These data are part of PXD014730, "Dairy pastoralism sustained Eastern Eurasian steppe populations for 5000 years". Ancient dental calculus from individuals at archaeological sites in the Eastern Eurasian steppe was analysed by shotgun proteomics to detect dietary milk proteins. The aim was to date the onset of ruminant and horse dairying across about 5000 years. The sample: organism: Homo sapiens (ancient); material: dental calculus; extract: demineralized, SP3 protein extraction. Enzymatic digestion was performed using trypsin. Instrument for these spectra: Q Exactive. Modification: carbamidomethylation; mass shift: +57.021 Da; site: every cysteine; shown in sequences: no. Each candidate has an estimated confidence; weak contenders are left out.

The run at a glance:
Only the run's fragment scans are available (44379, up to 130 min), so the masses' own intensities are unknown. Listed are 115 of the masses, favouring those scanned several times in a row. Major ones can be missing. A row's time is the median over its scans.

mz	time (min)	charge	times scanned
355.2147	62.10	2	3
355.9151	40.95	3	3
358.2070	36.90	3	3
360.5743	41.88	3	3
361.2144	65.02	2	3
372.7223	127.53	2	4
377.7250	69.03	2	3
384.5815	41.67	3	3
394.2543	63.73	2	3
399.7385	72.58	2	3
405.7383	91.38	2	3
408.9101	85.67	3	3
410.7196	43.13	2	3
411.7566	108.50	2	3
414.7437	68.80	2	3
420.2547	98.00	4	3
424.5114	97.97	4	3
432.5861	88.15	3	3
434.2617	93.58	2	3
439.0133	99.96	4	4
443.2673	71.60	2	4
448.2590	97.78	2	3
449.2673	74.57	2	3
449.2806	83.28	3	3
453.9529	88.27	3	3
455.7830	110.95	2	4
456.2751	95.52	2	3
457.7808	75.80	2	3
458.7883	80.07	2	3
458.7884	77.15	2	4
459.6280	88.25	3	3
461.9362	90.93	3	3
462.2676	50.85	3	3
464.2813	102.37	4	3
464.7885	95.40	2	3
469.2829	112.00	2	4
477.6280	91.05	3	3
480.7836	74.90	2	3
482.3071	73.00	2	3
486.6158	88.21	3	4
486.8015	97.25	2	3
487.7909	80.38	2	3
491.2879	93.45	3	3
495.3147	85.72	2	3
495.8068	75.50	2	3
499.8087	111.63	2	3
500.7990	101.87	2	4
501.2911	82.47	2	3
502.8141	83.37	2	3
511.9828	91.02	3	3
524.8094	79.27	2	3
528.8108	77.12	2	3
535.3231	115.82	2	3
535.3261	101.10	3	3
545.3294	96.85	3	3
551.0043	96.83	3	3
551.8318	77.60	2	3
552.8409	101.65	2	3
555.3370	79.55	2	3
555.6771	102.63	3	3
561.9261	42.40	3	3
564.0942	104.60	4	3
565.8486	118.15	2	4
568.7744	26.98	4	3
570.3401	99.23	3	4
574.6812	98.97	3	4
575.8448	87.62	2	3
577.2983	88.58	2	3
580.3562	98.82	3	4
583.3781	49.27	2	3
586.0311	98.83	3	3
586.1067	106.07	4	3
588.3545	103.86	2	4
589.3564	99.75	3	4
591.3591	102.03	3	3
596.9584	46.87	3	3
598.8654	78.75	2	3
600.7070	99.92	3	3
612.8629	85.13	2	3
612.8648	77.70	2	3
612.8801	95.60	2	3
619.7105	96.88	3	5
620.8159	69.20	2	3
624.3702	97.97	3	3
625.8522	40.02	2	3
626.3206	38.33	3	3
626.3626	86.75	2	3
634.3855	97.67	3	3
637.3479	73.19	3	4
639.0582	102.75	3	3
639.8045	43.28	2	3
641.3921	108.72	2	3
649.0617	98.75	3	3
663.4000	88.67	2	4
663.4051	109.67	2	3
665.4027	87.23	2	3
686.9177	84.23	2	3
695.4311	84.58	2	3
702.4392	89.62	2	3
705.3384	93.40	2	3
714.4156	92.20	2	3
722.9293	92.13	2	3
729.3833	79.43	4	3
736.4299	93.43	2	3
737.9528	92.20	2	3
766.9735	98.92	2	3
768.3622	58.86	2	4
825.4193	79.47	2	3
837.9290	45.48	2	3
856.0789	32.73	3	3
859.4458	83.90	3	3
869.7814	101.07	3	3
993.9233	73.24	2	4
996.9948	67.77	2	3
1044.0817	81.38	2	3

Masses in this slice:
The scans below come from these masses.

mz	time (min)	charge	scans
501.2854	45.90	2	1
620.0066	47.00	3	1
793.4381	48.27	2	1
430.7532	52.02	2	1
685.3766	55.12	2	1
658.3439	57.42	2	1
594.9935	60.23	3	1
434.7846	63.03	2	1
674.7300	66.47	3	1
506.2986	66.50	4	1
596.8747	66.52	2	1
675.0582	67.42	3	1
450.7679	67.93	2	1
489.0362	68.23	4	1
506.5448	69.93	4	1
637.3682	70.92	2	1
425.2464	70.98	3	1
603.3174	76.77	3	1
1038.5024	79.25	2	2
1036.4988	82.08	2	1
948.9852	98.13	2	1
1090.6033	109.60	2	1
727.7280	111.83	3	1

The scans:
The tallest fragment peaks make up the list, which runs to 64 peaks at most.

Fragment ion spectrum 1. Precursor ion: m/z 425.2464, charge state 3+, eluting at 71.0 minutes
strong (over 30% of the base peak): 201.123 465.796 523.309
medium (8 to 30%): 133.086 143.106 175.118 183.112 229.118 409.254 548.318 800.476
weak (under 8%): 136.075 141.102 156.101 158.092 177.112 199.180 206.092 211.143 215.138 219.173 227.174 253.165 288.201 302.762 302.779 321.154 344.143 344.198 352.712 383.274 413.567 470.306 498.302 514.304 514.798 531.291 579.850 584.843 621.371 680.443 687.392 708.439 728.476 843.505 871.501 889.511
Best hit: DLDLLRPIYR
Match probability: 99%
Peak annotations: {"imm. Y": 136.075, "y_1-NH3": 158.092, "y_1": 175.118, "int. LL-CO": 199.180, "a_2": 201.123, "int. PI": 211.143, "int. LL": 227.174, "b_2": 229.118, "y_2-NH3": 321.154, "b_3": 344.143, "y_5-NH3^2+": 344.198, "y_5^2+": 352.712, "int. LLR": 383.274, "y_6^2+": 409.254, "y_7^2+": 465.796, "int. DLLR": 498.302, "y_8-H2O^2+": 514.304, "y_8-NH3^2+": 514.798, "y_8^2+": 523.309, "y_4-NH3": 531.291, "y_4": 548.318, "y_9^2+": 579.850, "y_5-NH3": 687.392, "y_6-NH3": 800.476}

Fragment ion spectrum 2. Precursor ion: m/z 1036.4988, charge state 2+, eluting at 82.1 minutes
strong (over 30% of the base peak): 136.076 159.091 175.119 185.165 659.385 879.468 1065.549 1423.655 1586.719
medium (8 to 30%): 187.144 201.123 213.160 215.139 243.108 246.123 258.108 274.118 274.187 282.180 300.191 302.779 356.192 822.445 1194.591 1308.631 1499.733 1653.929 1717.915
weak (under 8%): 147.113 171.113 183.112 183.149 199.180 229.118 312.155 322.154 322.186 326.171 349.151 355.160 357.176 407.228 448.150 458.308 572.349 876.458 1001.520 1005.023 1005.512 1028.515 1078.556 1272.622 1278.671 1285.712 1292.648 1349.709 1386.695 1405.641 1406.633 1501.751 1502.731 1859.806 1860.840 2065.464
Best hit: VLSWYDNEWGYSNALVR
Match probability: 99%
Peak annotations: {"imm. Y": 136.076, "imm. W": 159.091, "y_1": 175.119, "int. LS-H2O": 183.112, "a_2": 185.165, "int. LS": 201.123, "b_2": 213.160, "int. SW-CO": 246.123, "int. SW": 274.118, "y_2": 274.187, "b_3-H2O": 282.180, "b_3": 300.191, "y_4": 458.308, "y_5": 572.349, "y_6": 659.385, "y_7": 822.445, "y_8": 879.468, "y_9": 1065.549, "y_10": 1194.591, "y_11": 1308.631, "y_12-H2O": 1405.641, "y_12-NH3": 1406.633, "y_12": 1423.655, "y_13": 1586.719}

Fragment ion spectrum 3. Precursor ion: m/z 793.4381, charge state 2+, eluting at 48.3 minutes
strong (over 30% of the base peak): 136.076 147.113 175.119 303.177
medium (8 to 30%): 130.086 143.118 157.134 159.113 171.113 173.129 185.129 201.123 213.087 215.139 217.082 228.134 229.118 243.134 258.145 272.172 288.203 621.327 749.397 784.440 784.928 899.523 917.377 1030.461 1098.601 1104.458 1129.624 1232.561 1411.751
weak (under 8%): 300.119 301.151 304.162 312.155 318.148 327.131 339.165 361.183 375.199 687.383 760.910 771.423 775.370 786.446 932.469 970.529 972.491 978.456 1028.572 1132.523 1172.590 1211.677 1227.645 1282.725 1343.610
Best hit: SVNRTELVAQIAER
Match probability: 99%
Peak annotations: {"a_2": 159.113, "y_1": 175.119, "b_3": 301.151, "y_2": 304.162, "y_3": 375.199, "y_6": 687.383, "p-H2O^2+": 784.440, "p-NH3^2+": 784.928, "y_7": 786.446, "y_8": 899.523, "b_9": 970.529, "y_9": 1028.572, "b_10": 1098.601, "y_10": 1129.624, "b_11": 1211.677, "b_12": 1282.725, "b_13": 1411.751}

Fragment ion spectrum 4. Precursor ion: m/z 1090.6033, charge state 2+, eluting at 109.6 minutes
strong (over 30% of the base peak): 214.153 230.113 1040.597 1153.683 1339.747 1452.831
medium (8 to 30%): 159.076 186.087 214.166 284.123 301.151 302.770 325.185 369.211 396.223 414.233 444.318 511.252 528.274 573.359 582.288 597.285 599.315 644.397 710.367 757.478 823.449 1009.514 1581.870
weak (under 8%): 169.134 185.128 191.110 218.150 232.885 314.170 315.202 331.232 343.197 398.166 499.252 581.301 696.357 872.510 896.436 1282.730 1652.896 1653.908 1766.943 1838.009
Best hit: SAALANAELGELPADIAELIAK
Match probability: 90%
Peak annotations: {"b_2": 159.076, "int. AL": 185.128, "int. AN": 186.087, "y_2": 218.150, "b_3": 230.113, "int. PAD": 284.123, "int. AEL": 314.170, "a_4": 315.202, "b_4-H2O": 325.185, "y_3": 331.232, "b_4": 343.197, "b_5-H2O": 396.223, "b_5": 414.233, "y_4": 444.318, "b_6-NH3": 511.252, "b_6": 528.274, "y_5": 573.359, "b_7-H2O": 581.301, "b_7-NH3": 582.288, "int. PADIAE": 597.285, "b_7": 599.315, "y_6": 644.397, "y_7": 757.478, "y_8": 872.510, "y_10": 1040.597, "y_11": 1153.683, "y_12": 1282.730, "y_13": 1339.747, "y_14": 1452.831, "y_15": 1581.870, "y_16": 1652.896, "y_16 13C": 1653.908, "y_17": 1766.943}

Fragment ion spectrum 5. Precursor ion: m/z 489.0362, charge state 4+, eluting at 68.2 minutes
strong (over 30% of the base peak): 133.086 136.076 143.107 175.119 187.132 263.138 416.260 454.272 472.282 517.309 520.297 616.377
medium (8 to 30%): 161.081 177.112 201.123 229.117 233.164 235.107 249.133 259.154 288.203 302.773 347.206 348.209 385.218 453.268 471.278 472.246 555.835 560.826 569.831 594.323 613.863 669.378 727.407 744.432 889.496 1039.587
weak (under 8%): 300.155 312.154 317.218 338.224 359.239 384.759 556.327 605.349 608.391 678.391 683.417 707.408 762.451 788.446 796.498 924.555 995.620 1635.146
Best hit: RLDKLGLGADVAQVTGALR
Match probability: 99%
Peak annotations: {"y_1": 175.119, "int. VT": 201.123, "int. LD": 229.117, "y_5^2+": 259.154, "y_2": 288.203, "b_10^3+": 347.206, "y_3": 359.239, "b_3": 385.218, "y_4": 416.260, "b_9-NH3^2+": 454.272, "y_5": 517.309, "b_10^2+": 520.297, "b_11-H2O^2+": 560.826, "b_11^2+": 569.831, "b_12^2+": 605.349, "b_5-H2O": 608.391, "y_6": 616.377, "b_13^2+": 669.378, "b_6": 683.417, "y_7-NH3": 727.407, "y_7": 744.432, "b_7": 796.498, "b_9": 924.555, "b_10": 1039.587}

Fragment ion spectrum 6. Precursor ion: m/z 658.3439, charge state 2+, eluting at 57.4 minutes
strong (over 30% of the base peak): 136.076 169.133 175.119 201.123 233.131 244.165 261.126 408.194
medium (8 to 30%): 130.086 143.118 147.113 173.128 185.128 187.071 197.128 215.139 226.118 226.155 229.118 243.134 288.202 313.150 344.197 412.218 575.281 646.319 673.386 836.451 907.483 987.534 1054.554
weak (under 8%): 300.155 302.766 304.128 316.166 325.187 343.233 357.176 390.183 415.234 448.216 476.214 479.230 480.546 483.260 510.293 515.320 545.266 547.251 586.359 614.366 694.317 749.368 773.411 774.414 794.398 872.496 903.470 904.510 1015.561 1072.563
Best hit: MLYAYSAATVPK via the M+1 peak
Match probability: 99%
Peak annotations: {"y_1-NH3": 130.086, "imm. Y": 136.076, "y_1": 147.113, "y_2-H2O": 226.155, "y_2": 244.165, "y_3": 343.233, "b_3-H2O": 390.183, "b_3": 408.194, "b_4": 479.230, "y_5": 515.320, "y_6": 586.359, "y_7": 673.386, "y_8": 836.451, "y_9": 907.483}

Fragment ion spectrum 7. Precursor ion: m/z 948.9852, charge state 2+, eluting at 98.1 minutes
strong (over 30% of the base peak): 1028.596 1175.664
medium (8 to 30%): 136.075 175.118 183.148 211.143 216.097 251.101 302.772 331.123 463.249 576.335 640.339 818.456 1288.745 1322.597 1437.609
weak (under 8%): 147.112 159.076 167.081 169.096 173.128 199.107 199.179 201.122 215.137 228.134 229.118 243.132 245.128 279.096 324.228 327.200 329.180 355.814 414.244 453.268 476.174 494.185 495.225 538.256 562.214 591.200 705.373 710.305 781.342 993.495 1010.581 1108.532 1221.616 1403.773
Best hit: DYNTDLFPILELGTSAK
Match probability: 99%
Peak annotations: {"imm. Y": 136.075, "y_1": 147.112, "int. GT": 159.076, "int. PI-CO": 183.148, "y_2-NH3": 201.122, "int. PI": 211.143, "int. LE-CO": 215.137, "int. NT": 216.097, "int. DL": 229.118, "int. LE": 243.132, "int. FP": 245.128, "a_2": 251.101, "b_2": 279.096, "int. PIL": 324.228, "int. NTD": 331.123, "int. PILE": 453.268, "y_5": 463.249, "b_4-H2O": 476.174, "b_4": 494.185, "y_6": 576.335, "b_5-H2O": 591.200, "y_7": 705.373, "y_8": 818.456, "y_10-H2O": 1010.581, "y_10": 1028.596, "y_11": 1175.664, "y_12": 1288.745, "y_13": 1403.773}

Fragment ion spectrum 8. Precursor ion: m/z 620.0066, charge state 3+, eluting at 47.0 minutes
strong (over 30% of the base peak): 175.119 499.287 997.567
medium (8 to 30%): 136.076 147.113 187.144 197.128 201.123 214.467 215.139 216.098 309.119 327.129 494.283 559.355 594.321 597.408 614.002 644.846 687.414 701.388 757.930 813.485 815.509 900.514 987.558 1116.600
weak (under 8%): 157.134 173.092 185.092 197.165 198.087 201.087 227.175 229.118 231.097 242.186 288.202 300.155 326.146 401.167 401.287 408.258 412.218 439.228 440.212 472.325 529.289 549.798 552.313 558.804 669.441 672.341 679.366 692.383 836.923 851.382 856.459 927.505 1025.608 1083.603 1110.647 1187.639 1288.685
Best hit: QSQILTAEGDKQSAILR
Match probability: 99%
Peak annotations: {"int. TA": 173.092, "y_1": 175.119, "int. LT-CO": 187.144, "int. LT-H2O": 197.128, "b_2-H2O": 198.087, "int. AE": 201.087, "int. LT": 215.139, "b_2": 216.098, "int. IL": 227.175, "y_2": 288.202, "b_3-H2O": 326.146, "b_3-NH3": 327.129, "y_3": 401.287, "y_7^2+": 408.258, "b_4-H2O": 439.228, "b_4-NH3": 440.212, "y_4": 472.325, "y_9^2+": 494.283, "y_10-H2O^2+": 549.798, "b_5-H2O": 552.313, "y_10^2+": 558.804, "y_5": 559.355, "y_11^2+": 594.321, "p-H2O^3+": 614.002, "y_12^2+": 644.846, "y_6": 687.414, "y_13-H2O^2+": 692.383, "y_13^2+": 701.388, "y_14^2+": 757.930, "y_7": 815.509, "y_9": 987.558, "y_10": 1116.600, "y_11": 1187.639, "y_12": 1288.685}

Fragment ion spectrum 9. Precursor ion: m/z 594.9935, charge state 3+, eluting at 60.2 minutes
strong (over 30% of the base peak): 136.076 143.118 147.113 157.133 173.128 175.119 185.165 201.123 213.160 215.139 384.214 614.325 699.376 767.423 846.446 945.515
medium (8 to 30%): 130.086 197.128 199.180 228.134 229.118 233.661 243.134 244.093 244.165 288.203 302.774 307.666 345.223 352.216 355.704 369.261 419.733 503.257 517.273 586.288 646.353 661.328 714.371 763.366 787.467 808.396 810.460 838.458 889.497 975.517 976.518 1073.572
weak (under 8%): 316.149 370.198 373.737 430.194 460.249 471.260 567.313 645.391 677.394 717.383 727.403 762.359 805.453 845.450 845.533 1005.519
Best hit: LRVPPM(+15.99)GAVFLRPAQD
Match probability: 99%
Peak annotations: {"int. GAV": 228.134, "b_4^2+": 233.661, "y_2-H2O": 244.093, "b_6^2+": 355.704, "b_3": 369.261, "b_7^2+": 384.214, "b_8^2+": 419.733, "y_4": 430.194, "y_5": 586.288, "b_12^2+": 677.394, "y_6": 699.376, "b_7": 767.423, "a_8": 810.460, "b_8": 838.458, "y_7": 846.446, "y_8": 945.515, "y_10": 1073.572}

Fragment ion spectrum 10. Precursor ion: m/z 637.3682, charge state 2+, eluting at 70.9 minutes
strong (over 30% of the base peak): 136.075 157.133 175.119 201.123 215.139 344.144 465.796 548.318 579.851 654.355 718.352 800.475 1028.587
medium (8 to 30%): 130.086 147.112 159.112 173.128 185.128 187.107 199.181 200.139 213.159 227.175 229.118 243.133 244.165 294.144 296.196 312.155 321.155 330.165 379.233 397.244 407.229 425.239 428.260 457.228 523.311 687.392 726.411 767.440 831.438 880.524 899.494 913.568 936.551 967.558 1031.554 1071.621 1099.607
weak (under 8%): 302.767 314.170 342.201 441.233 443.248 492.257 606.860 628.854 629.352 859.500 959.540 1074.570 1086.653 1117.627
The same neutral mass as scan 1, at another charge and at about the same time. Shared peaks include scan 1's b_2, b_3, y_1, y_4, y_7^2+, y_8^2+ and y_9^2+.
Best hit: DLDLLRPIYR
Match probability: 99%
Peak annotations: {"imm. Y": 136.075, "y_1": 175.119, "int. LL-CO": 199.181, "a_2": 201.123, "int. LL": 227.175, "b_2": 229.118, "y_2-NH3": 321.155, "int. LDL": 342.201, "b_3": 344.144, "b_4": 457.228, "y_7^2+": 465.796, "y_8^2+": 523.311, "y_4": 548.318, "y_9^2+": 579.851, "p-NH3^2+": 628.854, "p-NH3^2+ 13C": 629.352, "y_5-NH3": 687.392, "b_6": 726.411, "y_6-NH3": 800.475, "b_8": 936.551, "y_8-NH3": 1028.587, "a_9": 1071.621, "b_9": 1099.607}

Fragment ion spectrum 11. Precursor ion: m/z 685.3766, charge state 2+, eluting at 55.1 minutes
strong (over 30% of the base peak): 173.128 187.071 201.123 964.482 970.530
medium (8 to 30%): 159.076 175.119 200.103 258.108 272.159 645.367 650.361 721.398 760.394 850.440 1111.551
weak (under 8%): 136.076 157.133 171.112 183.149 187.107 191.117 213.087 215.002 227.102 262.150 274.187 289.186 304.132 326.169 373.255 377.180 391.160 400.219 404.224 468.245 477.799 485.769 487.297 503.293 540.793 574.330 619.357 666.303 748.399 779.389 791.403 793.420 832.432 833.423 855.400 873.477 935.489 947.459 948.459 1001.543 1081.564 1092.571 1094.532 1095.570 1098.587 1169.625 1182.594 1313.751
Best hit: SLAQPLDAAVGATR
Match probability: 99%
Peak annotations: {"int. DA-CO": 159.076, "int. AV": 171.112, "a_2": 173.128, "y_1": 175.119, "int. DA": 187.071, "int. AQ": 200.103, "b_2": 201.123, "int. DAA": 258.108, "b_3": 272.159, "int. PLD": 326.169, "b_4": 400.219, "y_4": 404.224, "int. PLDAA": 468.245, "y_10^2+": 485.769, "y_5": 503.293, "y_11-H2O^2+": 540.793, "y_6": 574.330, "y_7": 645.367, "y_8": 760.394, "b_8-NH3": 779.389, "y_9": 873.477, "y_10": 970.530, "y_11-NH3": 1081.564, "y_11": 1098.587, "y_12": 1169.625}

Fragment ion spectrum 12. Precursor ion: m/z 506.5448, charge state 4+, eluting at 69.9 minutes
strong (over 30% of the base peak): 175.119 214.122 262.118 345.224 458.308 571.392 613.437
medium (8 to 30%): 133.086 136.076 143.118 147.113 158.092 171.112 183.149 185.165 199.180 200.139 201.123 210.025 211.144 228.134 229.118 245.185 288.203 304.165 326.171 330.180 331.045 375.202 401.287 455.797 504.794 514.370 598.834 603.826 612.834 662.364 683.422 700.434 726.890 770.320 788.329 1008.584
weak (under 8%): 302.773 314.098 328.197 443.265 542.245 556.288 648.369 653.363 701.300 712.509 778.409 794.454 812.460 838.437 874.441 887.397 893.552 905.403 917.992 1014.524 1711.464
Best hit: VERGKLPIN(+0.98)SEVEILGIR
Match probability: 98%
Peak annotations: {"int. LG-CO": 143.118, "y_1-NH3": 158.092, "int. LG": 171.112, "y_1": 175.119, "int. LP-CO": 183.149, "a_2": 201.123, "int. LP": 211.144, "b_2": 229.118, "y_2": 288.203, "int. PIN(+0.98)": 326.171, "y_3-NH3": 328.197, "y_3": 345.224, "y_4": 458.308, "b_9^2+": 504.794, "int. PIN(+0.98)SE": 542.245, "y_5": 571.392, "b_11-H2O^2+": 603.826, "b_11^2+": 612.834, "b_12-H2O^2+": 653.363, "b_12^2+": 662.364, "b_6": 683.422, "y_6": 700.434, "b_13^2+": 726.890, "b_8": 893.552, "b_9": 1008.584}

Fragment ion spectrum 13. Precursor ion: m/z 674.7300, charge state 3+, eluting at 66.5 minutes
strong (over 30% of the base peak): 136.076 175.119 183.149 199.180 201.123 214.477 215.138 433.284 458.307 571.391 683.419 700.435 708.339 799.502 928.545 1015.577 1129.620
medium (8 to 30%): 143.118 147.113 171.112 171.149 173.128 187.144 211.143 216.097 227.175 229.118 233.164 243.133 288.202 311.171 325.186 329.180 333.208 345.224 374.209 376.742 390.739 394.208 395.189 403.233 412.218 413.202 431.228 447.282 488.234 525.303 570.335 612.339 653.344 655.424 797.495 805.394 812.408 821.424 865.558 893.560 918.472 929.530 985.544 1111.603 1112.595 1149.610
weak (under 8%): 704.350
Relative to scan 12, this peptide measures about 0.98 Da lighter. The peaks in common include scan 12's b_6, b_8, y_1, y_2, y_3, y_4, y_5 and y_6. Moved by the same mass, divided by the ion's charge: that scan's b_11^2+ to 612.339.
Best hit: VERGKLPINSEVEILGIR
Match probability: 99%
Peak annotations: {"int. LG-CO": 143.118, "int. LG": 171.112, "y_1": 175.119, "int. LP-CO": 183.149, "int. IL-CO": 199.180, "a_2": 201.123, "int. LP": 211.143, "int. EI-CO": 215.138, "int. IL": 227.175, "b_2": 229.118, "int. EI": 243.133, "y_2": 288.202, "int. PIN": 325.186, "b_6-H2O^2+": 333.208, "y_3": 345.224, "b_7^2+": 390.739, "int. PINS": 412.218, "b_8^2+": 447.282, "y_4": 458.307, "b_5": 570.335, "y_5": 571.391, "b_11^2+": 612.339, "a_6": 655.424, "b_6": 683.419, "y_6": 700.435, "y_7": 799.502, "a_8": 865.558, "b_8": 893.560, "y_8": 928.545, "y_9": 1015.577, "y_10-H2O": 1111.603, "y_10-NH3": 1112.595, "y_10": 1129.620}

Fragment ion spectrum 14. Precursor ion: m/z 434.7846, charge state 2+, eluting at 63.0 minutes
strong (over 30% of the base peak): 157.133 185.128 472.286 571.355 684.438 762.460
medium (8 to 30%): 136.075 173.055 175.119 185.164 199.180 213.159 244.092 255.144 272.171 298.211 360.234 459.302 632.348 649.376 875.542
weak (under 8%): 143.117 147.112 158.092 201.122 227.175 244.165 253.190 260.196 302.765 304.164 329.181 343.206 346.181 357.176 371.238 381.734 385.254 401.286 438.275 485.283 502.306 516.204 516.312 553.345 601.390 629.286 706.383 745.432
Best hit: ALLVSLPR
Match probability: 99%
Peak annotations: {"a_2": 157.133, "y_1-NH3": 158.092, "y_1": 175.119, "b_2": 185.128, "int. LV-CO": 185.164, "int. LL-CO": 199.180, "int. SL": 201.122, "int. LV": 213.159, "int. LL": 227.175, "y_2-NH3": 255.144, "y_2": 272.171, "b_3": 298.211, "y_3": 385.254, "y_4": 472.286, "y_5-H2O": 553.345, "y_5": 571.355, "y_6": 684.438}

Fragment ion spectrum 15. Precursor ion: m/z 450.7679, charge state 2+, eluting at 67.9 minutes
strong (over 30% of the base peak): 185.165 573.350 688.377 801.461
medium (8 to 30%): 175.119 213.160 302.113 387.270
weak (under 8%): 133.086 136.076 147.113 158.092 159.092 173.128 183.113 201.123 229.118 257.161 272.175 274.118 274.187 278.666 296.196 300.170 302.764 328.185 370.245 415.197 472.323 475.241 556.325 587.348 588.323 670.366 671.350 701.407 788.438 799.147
Best hit: VLDWIVR
Match probability: 99%
Peak annotations: {"y_1-NH3": 158.092, "imm. W": 159.092, "y_1": 175.119, "a_2": 185.165, "int. LD-CO": 201.123, "b_2": 213.160, "int. LD": 229.118, "y_2-NH3": 257.161, "int. WI-CO": 272.175, "int. DW-CO": 274.118, "y_2": 274.187, "y_4-NH3^2+": 278.666, "int. WI": 300.170, "int. DW": 302.113, "b_3": 328.185, "y_3-NH3": 370.245, "y_3": 387.270, "int. LDW": 415.197, "y_4-NH3": 556.325, "y_4": 573.350, "y_5-H2O": 670.366, "y_5-NH3": 671.350, "y_5": 688.377, "y_6": 801.461}

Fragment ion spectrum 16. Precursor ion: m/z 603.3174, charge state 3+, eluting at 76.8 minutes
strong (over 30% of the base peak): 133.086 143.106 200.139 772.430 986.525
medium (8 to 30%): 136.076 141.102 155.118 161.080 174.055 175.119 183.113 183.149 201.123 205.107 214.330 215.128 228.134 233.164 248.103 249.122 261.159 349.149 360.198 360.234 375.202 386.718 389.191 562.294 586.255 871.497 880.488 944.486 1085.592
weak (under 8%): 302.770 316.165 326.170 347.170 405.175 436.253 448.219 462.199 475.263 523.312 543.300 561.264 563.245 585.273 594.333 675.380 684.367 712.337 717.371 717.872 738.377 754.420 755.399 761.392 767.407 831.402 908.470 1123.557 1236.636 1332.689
Best hit: NLFTGW(+3.99)VDVPLSDKGR
Match probability: 90%
Peak annotations: {"y_1": 175.119, "int. LS-H2O": 183.113, "a_2": 200.139, "int. LS": 201.123, "b_2": 228.134, "int. LF-CO": 233.164, "int. GW(+3.99)": 248.103, "int. FT": 249.122, "int. LF": 261.159, "int. GW(+3.99)V": 347.170, "int. TGW(+3.99)": 349.149, "y_3": 360.234, "b_3": 375.202, "y_7^2+": 386.718, "int. W(+3.99)VD": 405.175, "y_8^2+": 436.253, "int. TGW(+3.99)V": 448.219, "int. GW(+3.99)VD": 462.199, "y_4": 475.263, "y_10^2+": 543.300, "y_5": 562.294, "y_6": 675.380, "y_13^2+": 717.371, "y_13^2+ 13C": 717.872, "y_7-H2O": 754.420, "y_7-NH3": 755.399, "y_7": 772.430, "y_8": 871.497, "y_9": 986.525, "y_10": 1085.592, "y_12": 1332.689}

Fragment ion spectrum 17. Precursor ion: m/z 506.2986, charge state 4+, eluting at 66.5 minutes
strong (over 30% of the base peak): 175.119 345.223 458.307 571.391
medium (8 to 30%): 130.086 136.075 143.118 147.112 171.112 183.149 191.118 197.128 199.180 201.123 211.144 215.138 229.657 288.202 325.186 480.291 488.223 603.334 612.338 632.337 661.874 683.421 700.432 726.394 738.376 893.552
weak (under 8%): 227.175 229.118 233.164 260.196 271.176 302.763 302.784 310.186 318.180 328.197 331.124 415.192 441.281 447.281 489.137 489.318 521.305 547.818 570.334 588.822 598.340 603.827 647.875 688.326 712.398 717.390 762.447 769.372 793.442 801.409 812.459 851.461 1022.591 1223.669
Same neutral mass as scan 13, in a different charge state and at about the same time. The peaks in common include scan 13's b_8^2+, b_11^2+, y_1, y_2, y_3, y_4, y_5 and y_6.
Best hit: VERGKLPINSEVEILGIR
Match probability: 99%
Peak annotations: {"int. LG-CO": 143.118, "int. LG": 171.112, "y_1": 175.119, "int. LP-CO": 183.149, "int. IL-CO": 199.180, "a_2": 201.123, "int. LP": 211.144, "int. IL": 227.175, "b_2": 229.118, "y_4^2+": 229.657, "y_2-NH3": 271.176, "y_2": 288.202, "int. PIN": 325.186, "y_3-NH3": 328.197, "int. NSE": 331.124, "y_3": 345.223, "y_4-NH3": 441.281, "b_8^2+": 447.281, "y_4": 458.307, "b_10^2+": 547.818, "b_5": 570.334, "y_5": 571.391, "b_11-H2O^2+": 603.334, "b_11-NH3^2+": 603.827, "b_11^2+": 612.338, "b_12^2+": 661.874, "b_6": 683.421, "y_6": 700.432, "b_13-H2O^2+": 717.390, "b_13^2+": 726.394, "b_8": 893.552, "b_11": 1223.669}

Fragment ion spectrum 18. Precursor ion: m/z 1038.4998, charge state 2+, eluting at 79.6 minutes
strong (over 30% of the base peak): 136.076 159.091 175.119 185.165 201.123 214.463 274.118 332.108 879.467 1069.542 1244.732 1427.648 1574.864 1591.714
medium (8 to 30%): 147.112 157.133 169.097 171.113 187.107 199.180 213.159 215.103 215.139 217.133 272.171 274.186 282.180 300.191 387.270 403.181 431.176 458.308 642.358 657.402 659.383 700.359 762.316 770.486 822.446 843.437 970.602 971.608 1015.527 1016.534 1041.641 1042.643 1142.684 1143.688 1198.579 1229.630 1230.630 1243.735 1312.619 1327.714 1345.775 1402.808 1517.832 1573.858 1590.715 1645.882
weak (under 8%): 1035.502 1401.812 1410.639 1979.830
Compared with scan 2, the neutral mass is about 4.00 Da heavier. The peaks in common include that scan's b_2, b_3, y_1, y_2, y_4, y_6, y_7 and y_8. Moved by the same mass: scan 2's y_9 to 1069.542, y_10 to 1198.579, y_11 to 1312.619, y_12 to 1427.648, y_13 to 1590.715.
Best hit: VLSWYDNEW(+3.99)GYSNALVR
Match probability: 90%
Peak annotations: {"imm. Y": 136.076, "imm. W": 159.091, "y_1": 175.119, "a_2": 185.165, "int. LS": 201.123, "b_2": 213.159, "int. SW": 274.118, "y_2": 274.186, "b_3-H2O": 282.180, "b_3": 300.191, "y_3": 387.270, "y_4": 458.308, "y_6-NH3": 642.358, "y_6": 659.383, "y_7": 822.446, "y_8": 879.467, "y_9": 1069.542, "y_10": 1198.579, "y_11": 1312.619, "y_12": 1427.648, "y_13": 1590.715, "y_13 13C": 1591.714}

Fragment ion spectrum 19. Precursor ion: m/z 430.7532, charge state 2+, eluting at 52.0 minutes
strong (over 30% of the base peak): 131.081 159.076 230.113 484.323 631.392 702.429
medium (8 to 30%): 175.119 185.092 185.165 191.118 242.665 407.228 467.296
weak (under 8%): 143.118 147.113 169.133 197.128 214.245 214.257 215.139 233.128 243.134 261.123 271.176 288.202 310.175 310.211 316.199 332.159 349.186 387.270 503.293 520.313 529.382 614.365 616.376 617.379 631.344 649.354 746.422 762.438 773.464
Best hit: SAAFPVIR
Match probability: 99%
Peak annotations: {"a_2": 131.081, "b_2": 159.076, "int. PV-CO": 169.133, "y_1": 175.119, "int. PV": 197.128, "b_3": 230.113, "y_4^2+": 242.665, "y_2-NH3": 271.176, "y_2": 288.202, "int. PVI": 310.211, "y_5^2+": 316.199, "y_3": 387.270, "y_4-NH3": 467.296, "y_4": 484.323, "y_5-NH3": 614.365, "y_5": 631.392, "y_6": 702.429, "y_7": 773.464}

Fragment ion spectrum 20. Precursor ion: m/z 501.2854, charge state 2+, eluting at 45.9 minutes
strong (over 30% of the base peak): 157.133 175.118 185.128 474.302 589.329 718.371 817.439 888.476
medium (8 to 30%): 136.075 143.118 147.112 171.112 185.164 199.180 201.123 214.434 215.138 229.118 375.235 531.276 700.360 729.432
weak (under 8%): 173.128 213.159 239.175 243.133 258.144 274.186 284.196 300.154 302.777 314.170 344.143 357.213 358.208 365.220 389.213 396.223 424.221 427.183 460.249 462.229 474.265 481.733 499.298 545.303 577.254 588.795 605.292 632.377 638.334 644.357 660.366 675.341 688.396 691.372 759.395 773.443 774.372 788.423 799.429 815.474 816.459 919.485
Best hit: LAVEDVTVR
Match probability: 99%
Peak annotations: {"int. AV-CO": 143.118, "a_2": 157.133, "int. AV": 171.112, "int. VT-CO": 173.128, "y_1": 175.118, "b_2": 185.128, "int. VT": 201.123, "int. VE": 229.118, "y_2": 274.186, "b_3": 284.196, "int. AVE": 300.154, "int. VED": 344.143, "y_3-NH3": 358.208, "y_3": 375.235, "y_4": 474.302, "y_5": 589.329, "y_6-H2O": 700.360, "y_6": 718.371, "y_7-H2O": 799.429, "y_7": 817.439, "y_8": 888.476}

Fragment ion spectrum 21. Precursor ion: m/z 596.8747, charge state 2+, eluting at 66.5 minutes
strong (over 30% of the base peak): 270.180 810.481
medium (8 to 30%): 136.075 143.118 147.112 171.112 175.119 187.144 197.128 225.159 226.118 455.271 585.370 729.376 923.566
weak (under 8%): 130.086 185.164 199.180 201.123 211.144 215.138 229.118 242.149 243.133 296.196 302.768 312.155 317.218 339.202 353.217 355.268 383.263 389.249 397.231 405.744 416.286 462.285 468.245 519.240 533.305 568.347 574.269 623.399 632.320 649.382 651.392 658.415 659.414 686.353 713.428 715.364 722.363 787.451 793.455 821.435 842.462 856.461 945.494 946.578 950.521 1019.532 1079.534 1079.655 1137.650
Best hit: IGVLPQPVTLR
Match probability: 99%
Peak annotations: {"a_2": 143.118, "b_2": 171.112, "y_1": 175.119, "int. TL-CO": 187.144, "int. PV": 197.128, "int. VT": 201.123, "int. LP": 211.144, "int. TL": 215.138, "int. PQ": 226.118, "b_3": 270.180, "int. LPQ": 339.202, "a_4": 355.268, "b_4": 383.263, "y_3": 389.249, "y_7-NH3^2+": 397.231, "y_7^2+": 405.744, "y_8^2+": 462.285, "y_5-NH3": 568.347, "y_5": 585.370, "y_6": 713.428, "y_7-NH3": 793.455, "y_7": 810.481, "y_8": 923.566, "y_10": 1079.655}

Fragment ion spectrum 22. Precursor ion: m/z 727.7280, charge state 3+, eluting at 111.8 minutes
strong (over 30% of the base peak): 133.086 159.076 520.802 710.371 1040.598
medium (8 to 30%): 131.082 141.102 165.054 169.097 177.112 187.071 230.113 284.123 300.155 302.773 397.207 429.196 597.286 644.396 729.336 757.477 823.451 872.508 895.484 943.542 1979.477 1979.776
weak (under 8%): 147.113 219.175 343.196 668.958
Against scan 4, the neutral mass is about 0.97 Da heavier. The peaks in common include scan 4's b_2, b_3, b_4, y_6, y_7, y_8 and y_10.
Best hit: SAALAN(+0.98)AELGELPADIAELIAK
Match probability: 90%
Peak annotations: {"a_2": 131.082, "int. PA-CO": 141.102, "y_1": 147.113, "b_2": 159.076, "int. PA": 169.097, "int. AN(+0.98)": 187.071, "b_3": 230.113, "int. PAD": 284.123, "int. LAN(+0.98)": 300.155, "b_4": 343.196, "int. GELP": 397.207, "int. N(+0.98)AEL": 429.196, "y_10^2+": 520.802, "int. PADIAE": 597.286, "y_6": 644.396, "b_8": 729.336, "y_7": 757.477, "y_8": 872.508, "y_9": 943.542, "y_10": 1040.598}

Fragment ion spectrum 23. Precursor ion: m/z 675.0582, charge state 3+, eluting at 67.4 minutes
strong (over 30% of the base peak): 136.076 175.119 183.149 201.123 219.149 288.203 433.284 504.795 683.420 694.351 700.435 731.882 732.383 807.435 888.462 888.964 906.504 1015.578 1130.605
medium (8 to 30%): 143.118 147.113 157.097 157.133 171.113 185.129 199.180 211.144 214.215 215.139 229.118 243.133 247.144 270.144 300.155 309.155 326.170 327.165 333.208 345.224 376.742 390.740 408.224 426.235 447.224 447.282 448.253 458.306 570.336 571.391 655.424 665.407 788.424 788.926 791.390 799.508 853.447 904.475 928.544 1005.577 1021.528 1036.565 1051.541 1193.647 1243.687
The same neutral mass as scan 12, in a different charge state, but 3 min earlier. The peaks in common include that scan's b_6, b_9^2+, y_1, y_2, y_3, y_4, y_5 and y_6.
Best hit: VERGKLPIN(+0.98)SEVEILGIR
Match probability: 99%
Peak annotations: {"y_1": 175.119, "a_2": 201.123, "b_2": 229.118, "y_2": 288.203, "int. PIN(+0.98)": 326.170, "b_6-H2O^2+": 333.208, "y_3": 345.224, "b_7^2+": 390.740, "b_8^2+": 447.282, "y_4": 458.306, "b_9^2+": 504.795, "b_5": 570.336, "y_5": 571.391, "a_6": 655.424, "b_6-H2O": 665.407, "b_6": 683.420, "y_6": 700.435, "y_7": 799.508, "y_8": 928.544, "y_9": 1015.578, "y_10": 1130.605, "y_11": 1243.687}

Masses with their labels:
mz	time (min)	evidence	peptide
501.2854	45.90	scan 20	LAVEDVTVR
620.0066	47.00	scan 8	QSQILTAEGDKQSAILR
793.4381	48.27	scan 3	SVNRTELVAQIAER
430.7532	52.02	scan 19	SAAFPVIR
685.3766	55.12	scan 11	SLAQPLDAAVGATR
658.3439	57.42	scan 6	MLYAYSAATVPK via the M+1 peak
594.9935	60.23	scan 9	LRVPPM(+15.99)GAVFLRPAQD
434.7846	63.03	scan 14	ALLVSLPR
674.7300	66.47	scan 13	VERGKLPINSEVEILGIR
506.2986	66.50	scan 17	VERGKLPINSEVEILGIR
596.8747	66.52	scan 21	IGVLPQPVTLR
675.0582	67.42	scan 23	VERGKLPIN(+0.98)SEVEILGIR
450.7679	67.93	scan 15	VLDWIVR
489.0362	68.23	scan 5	RLDKLGLGADVAQVTGALR
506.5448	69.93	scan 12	VERGKLPIN(+0.98)SEVEILGIR
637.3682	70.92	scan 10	DLDLLRPIYR
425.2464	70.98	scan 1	DLDLLRPIYR
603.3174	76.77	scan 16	NLFTGW(+3.99)VDVPLSDKGR
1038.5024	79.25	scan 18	VLSWYDNEW(+3.99)GYSNALVR
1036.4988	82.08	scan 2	VLSWYDNEWGYSNALVR
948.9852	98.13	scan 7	DYNTDLFPILELGTSAK
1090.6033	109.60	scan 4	SAALANAELGELPADIAELIAK
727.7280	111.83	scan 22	SAALAN(+0.98)AELGELPADIAELIAK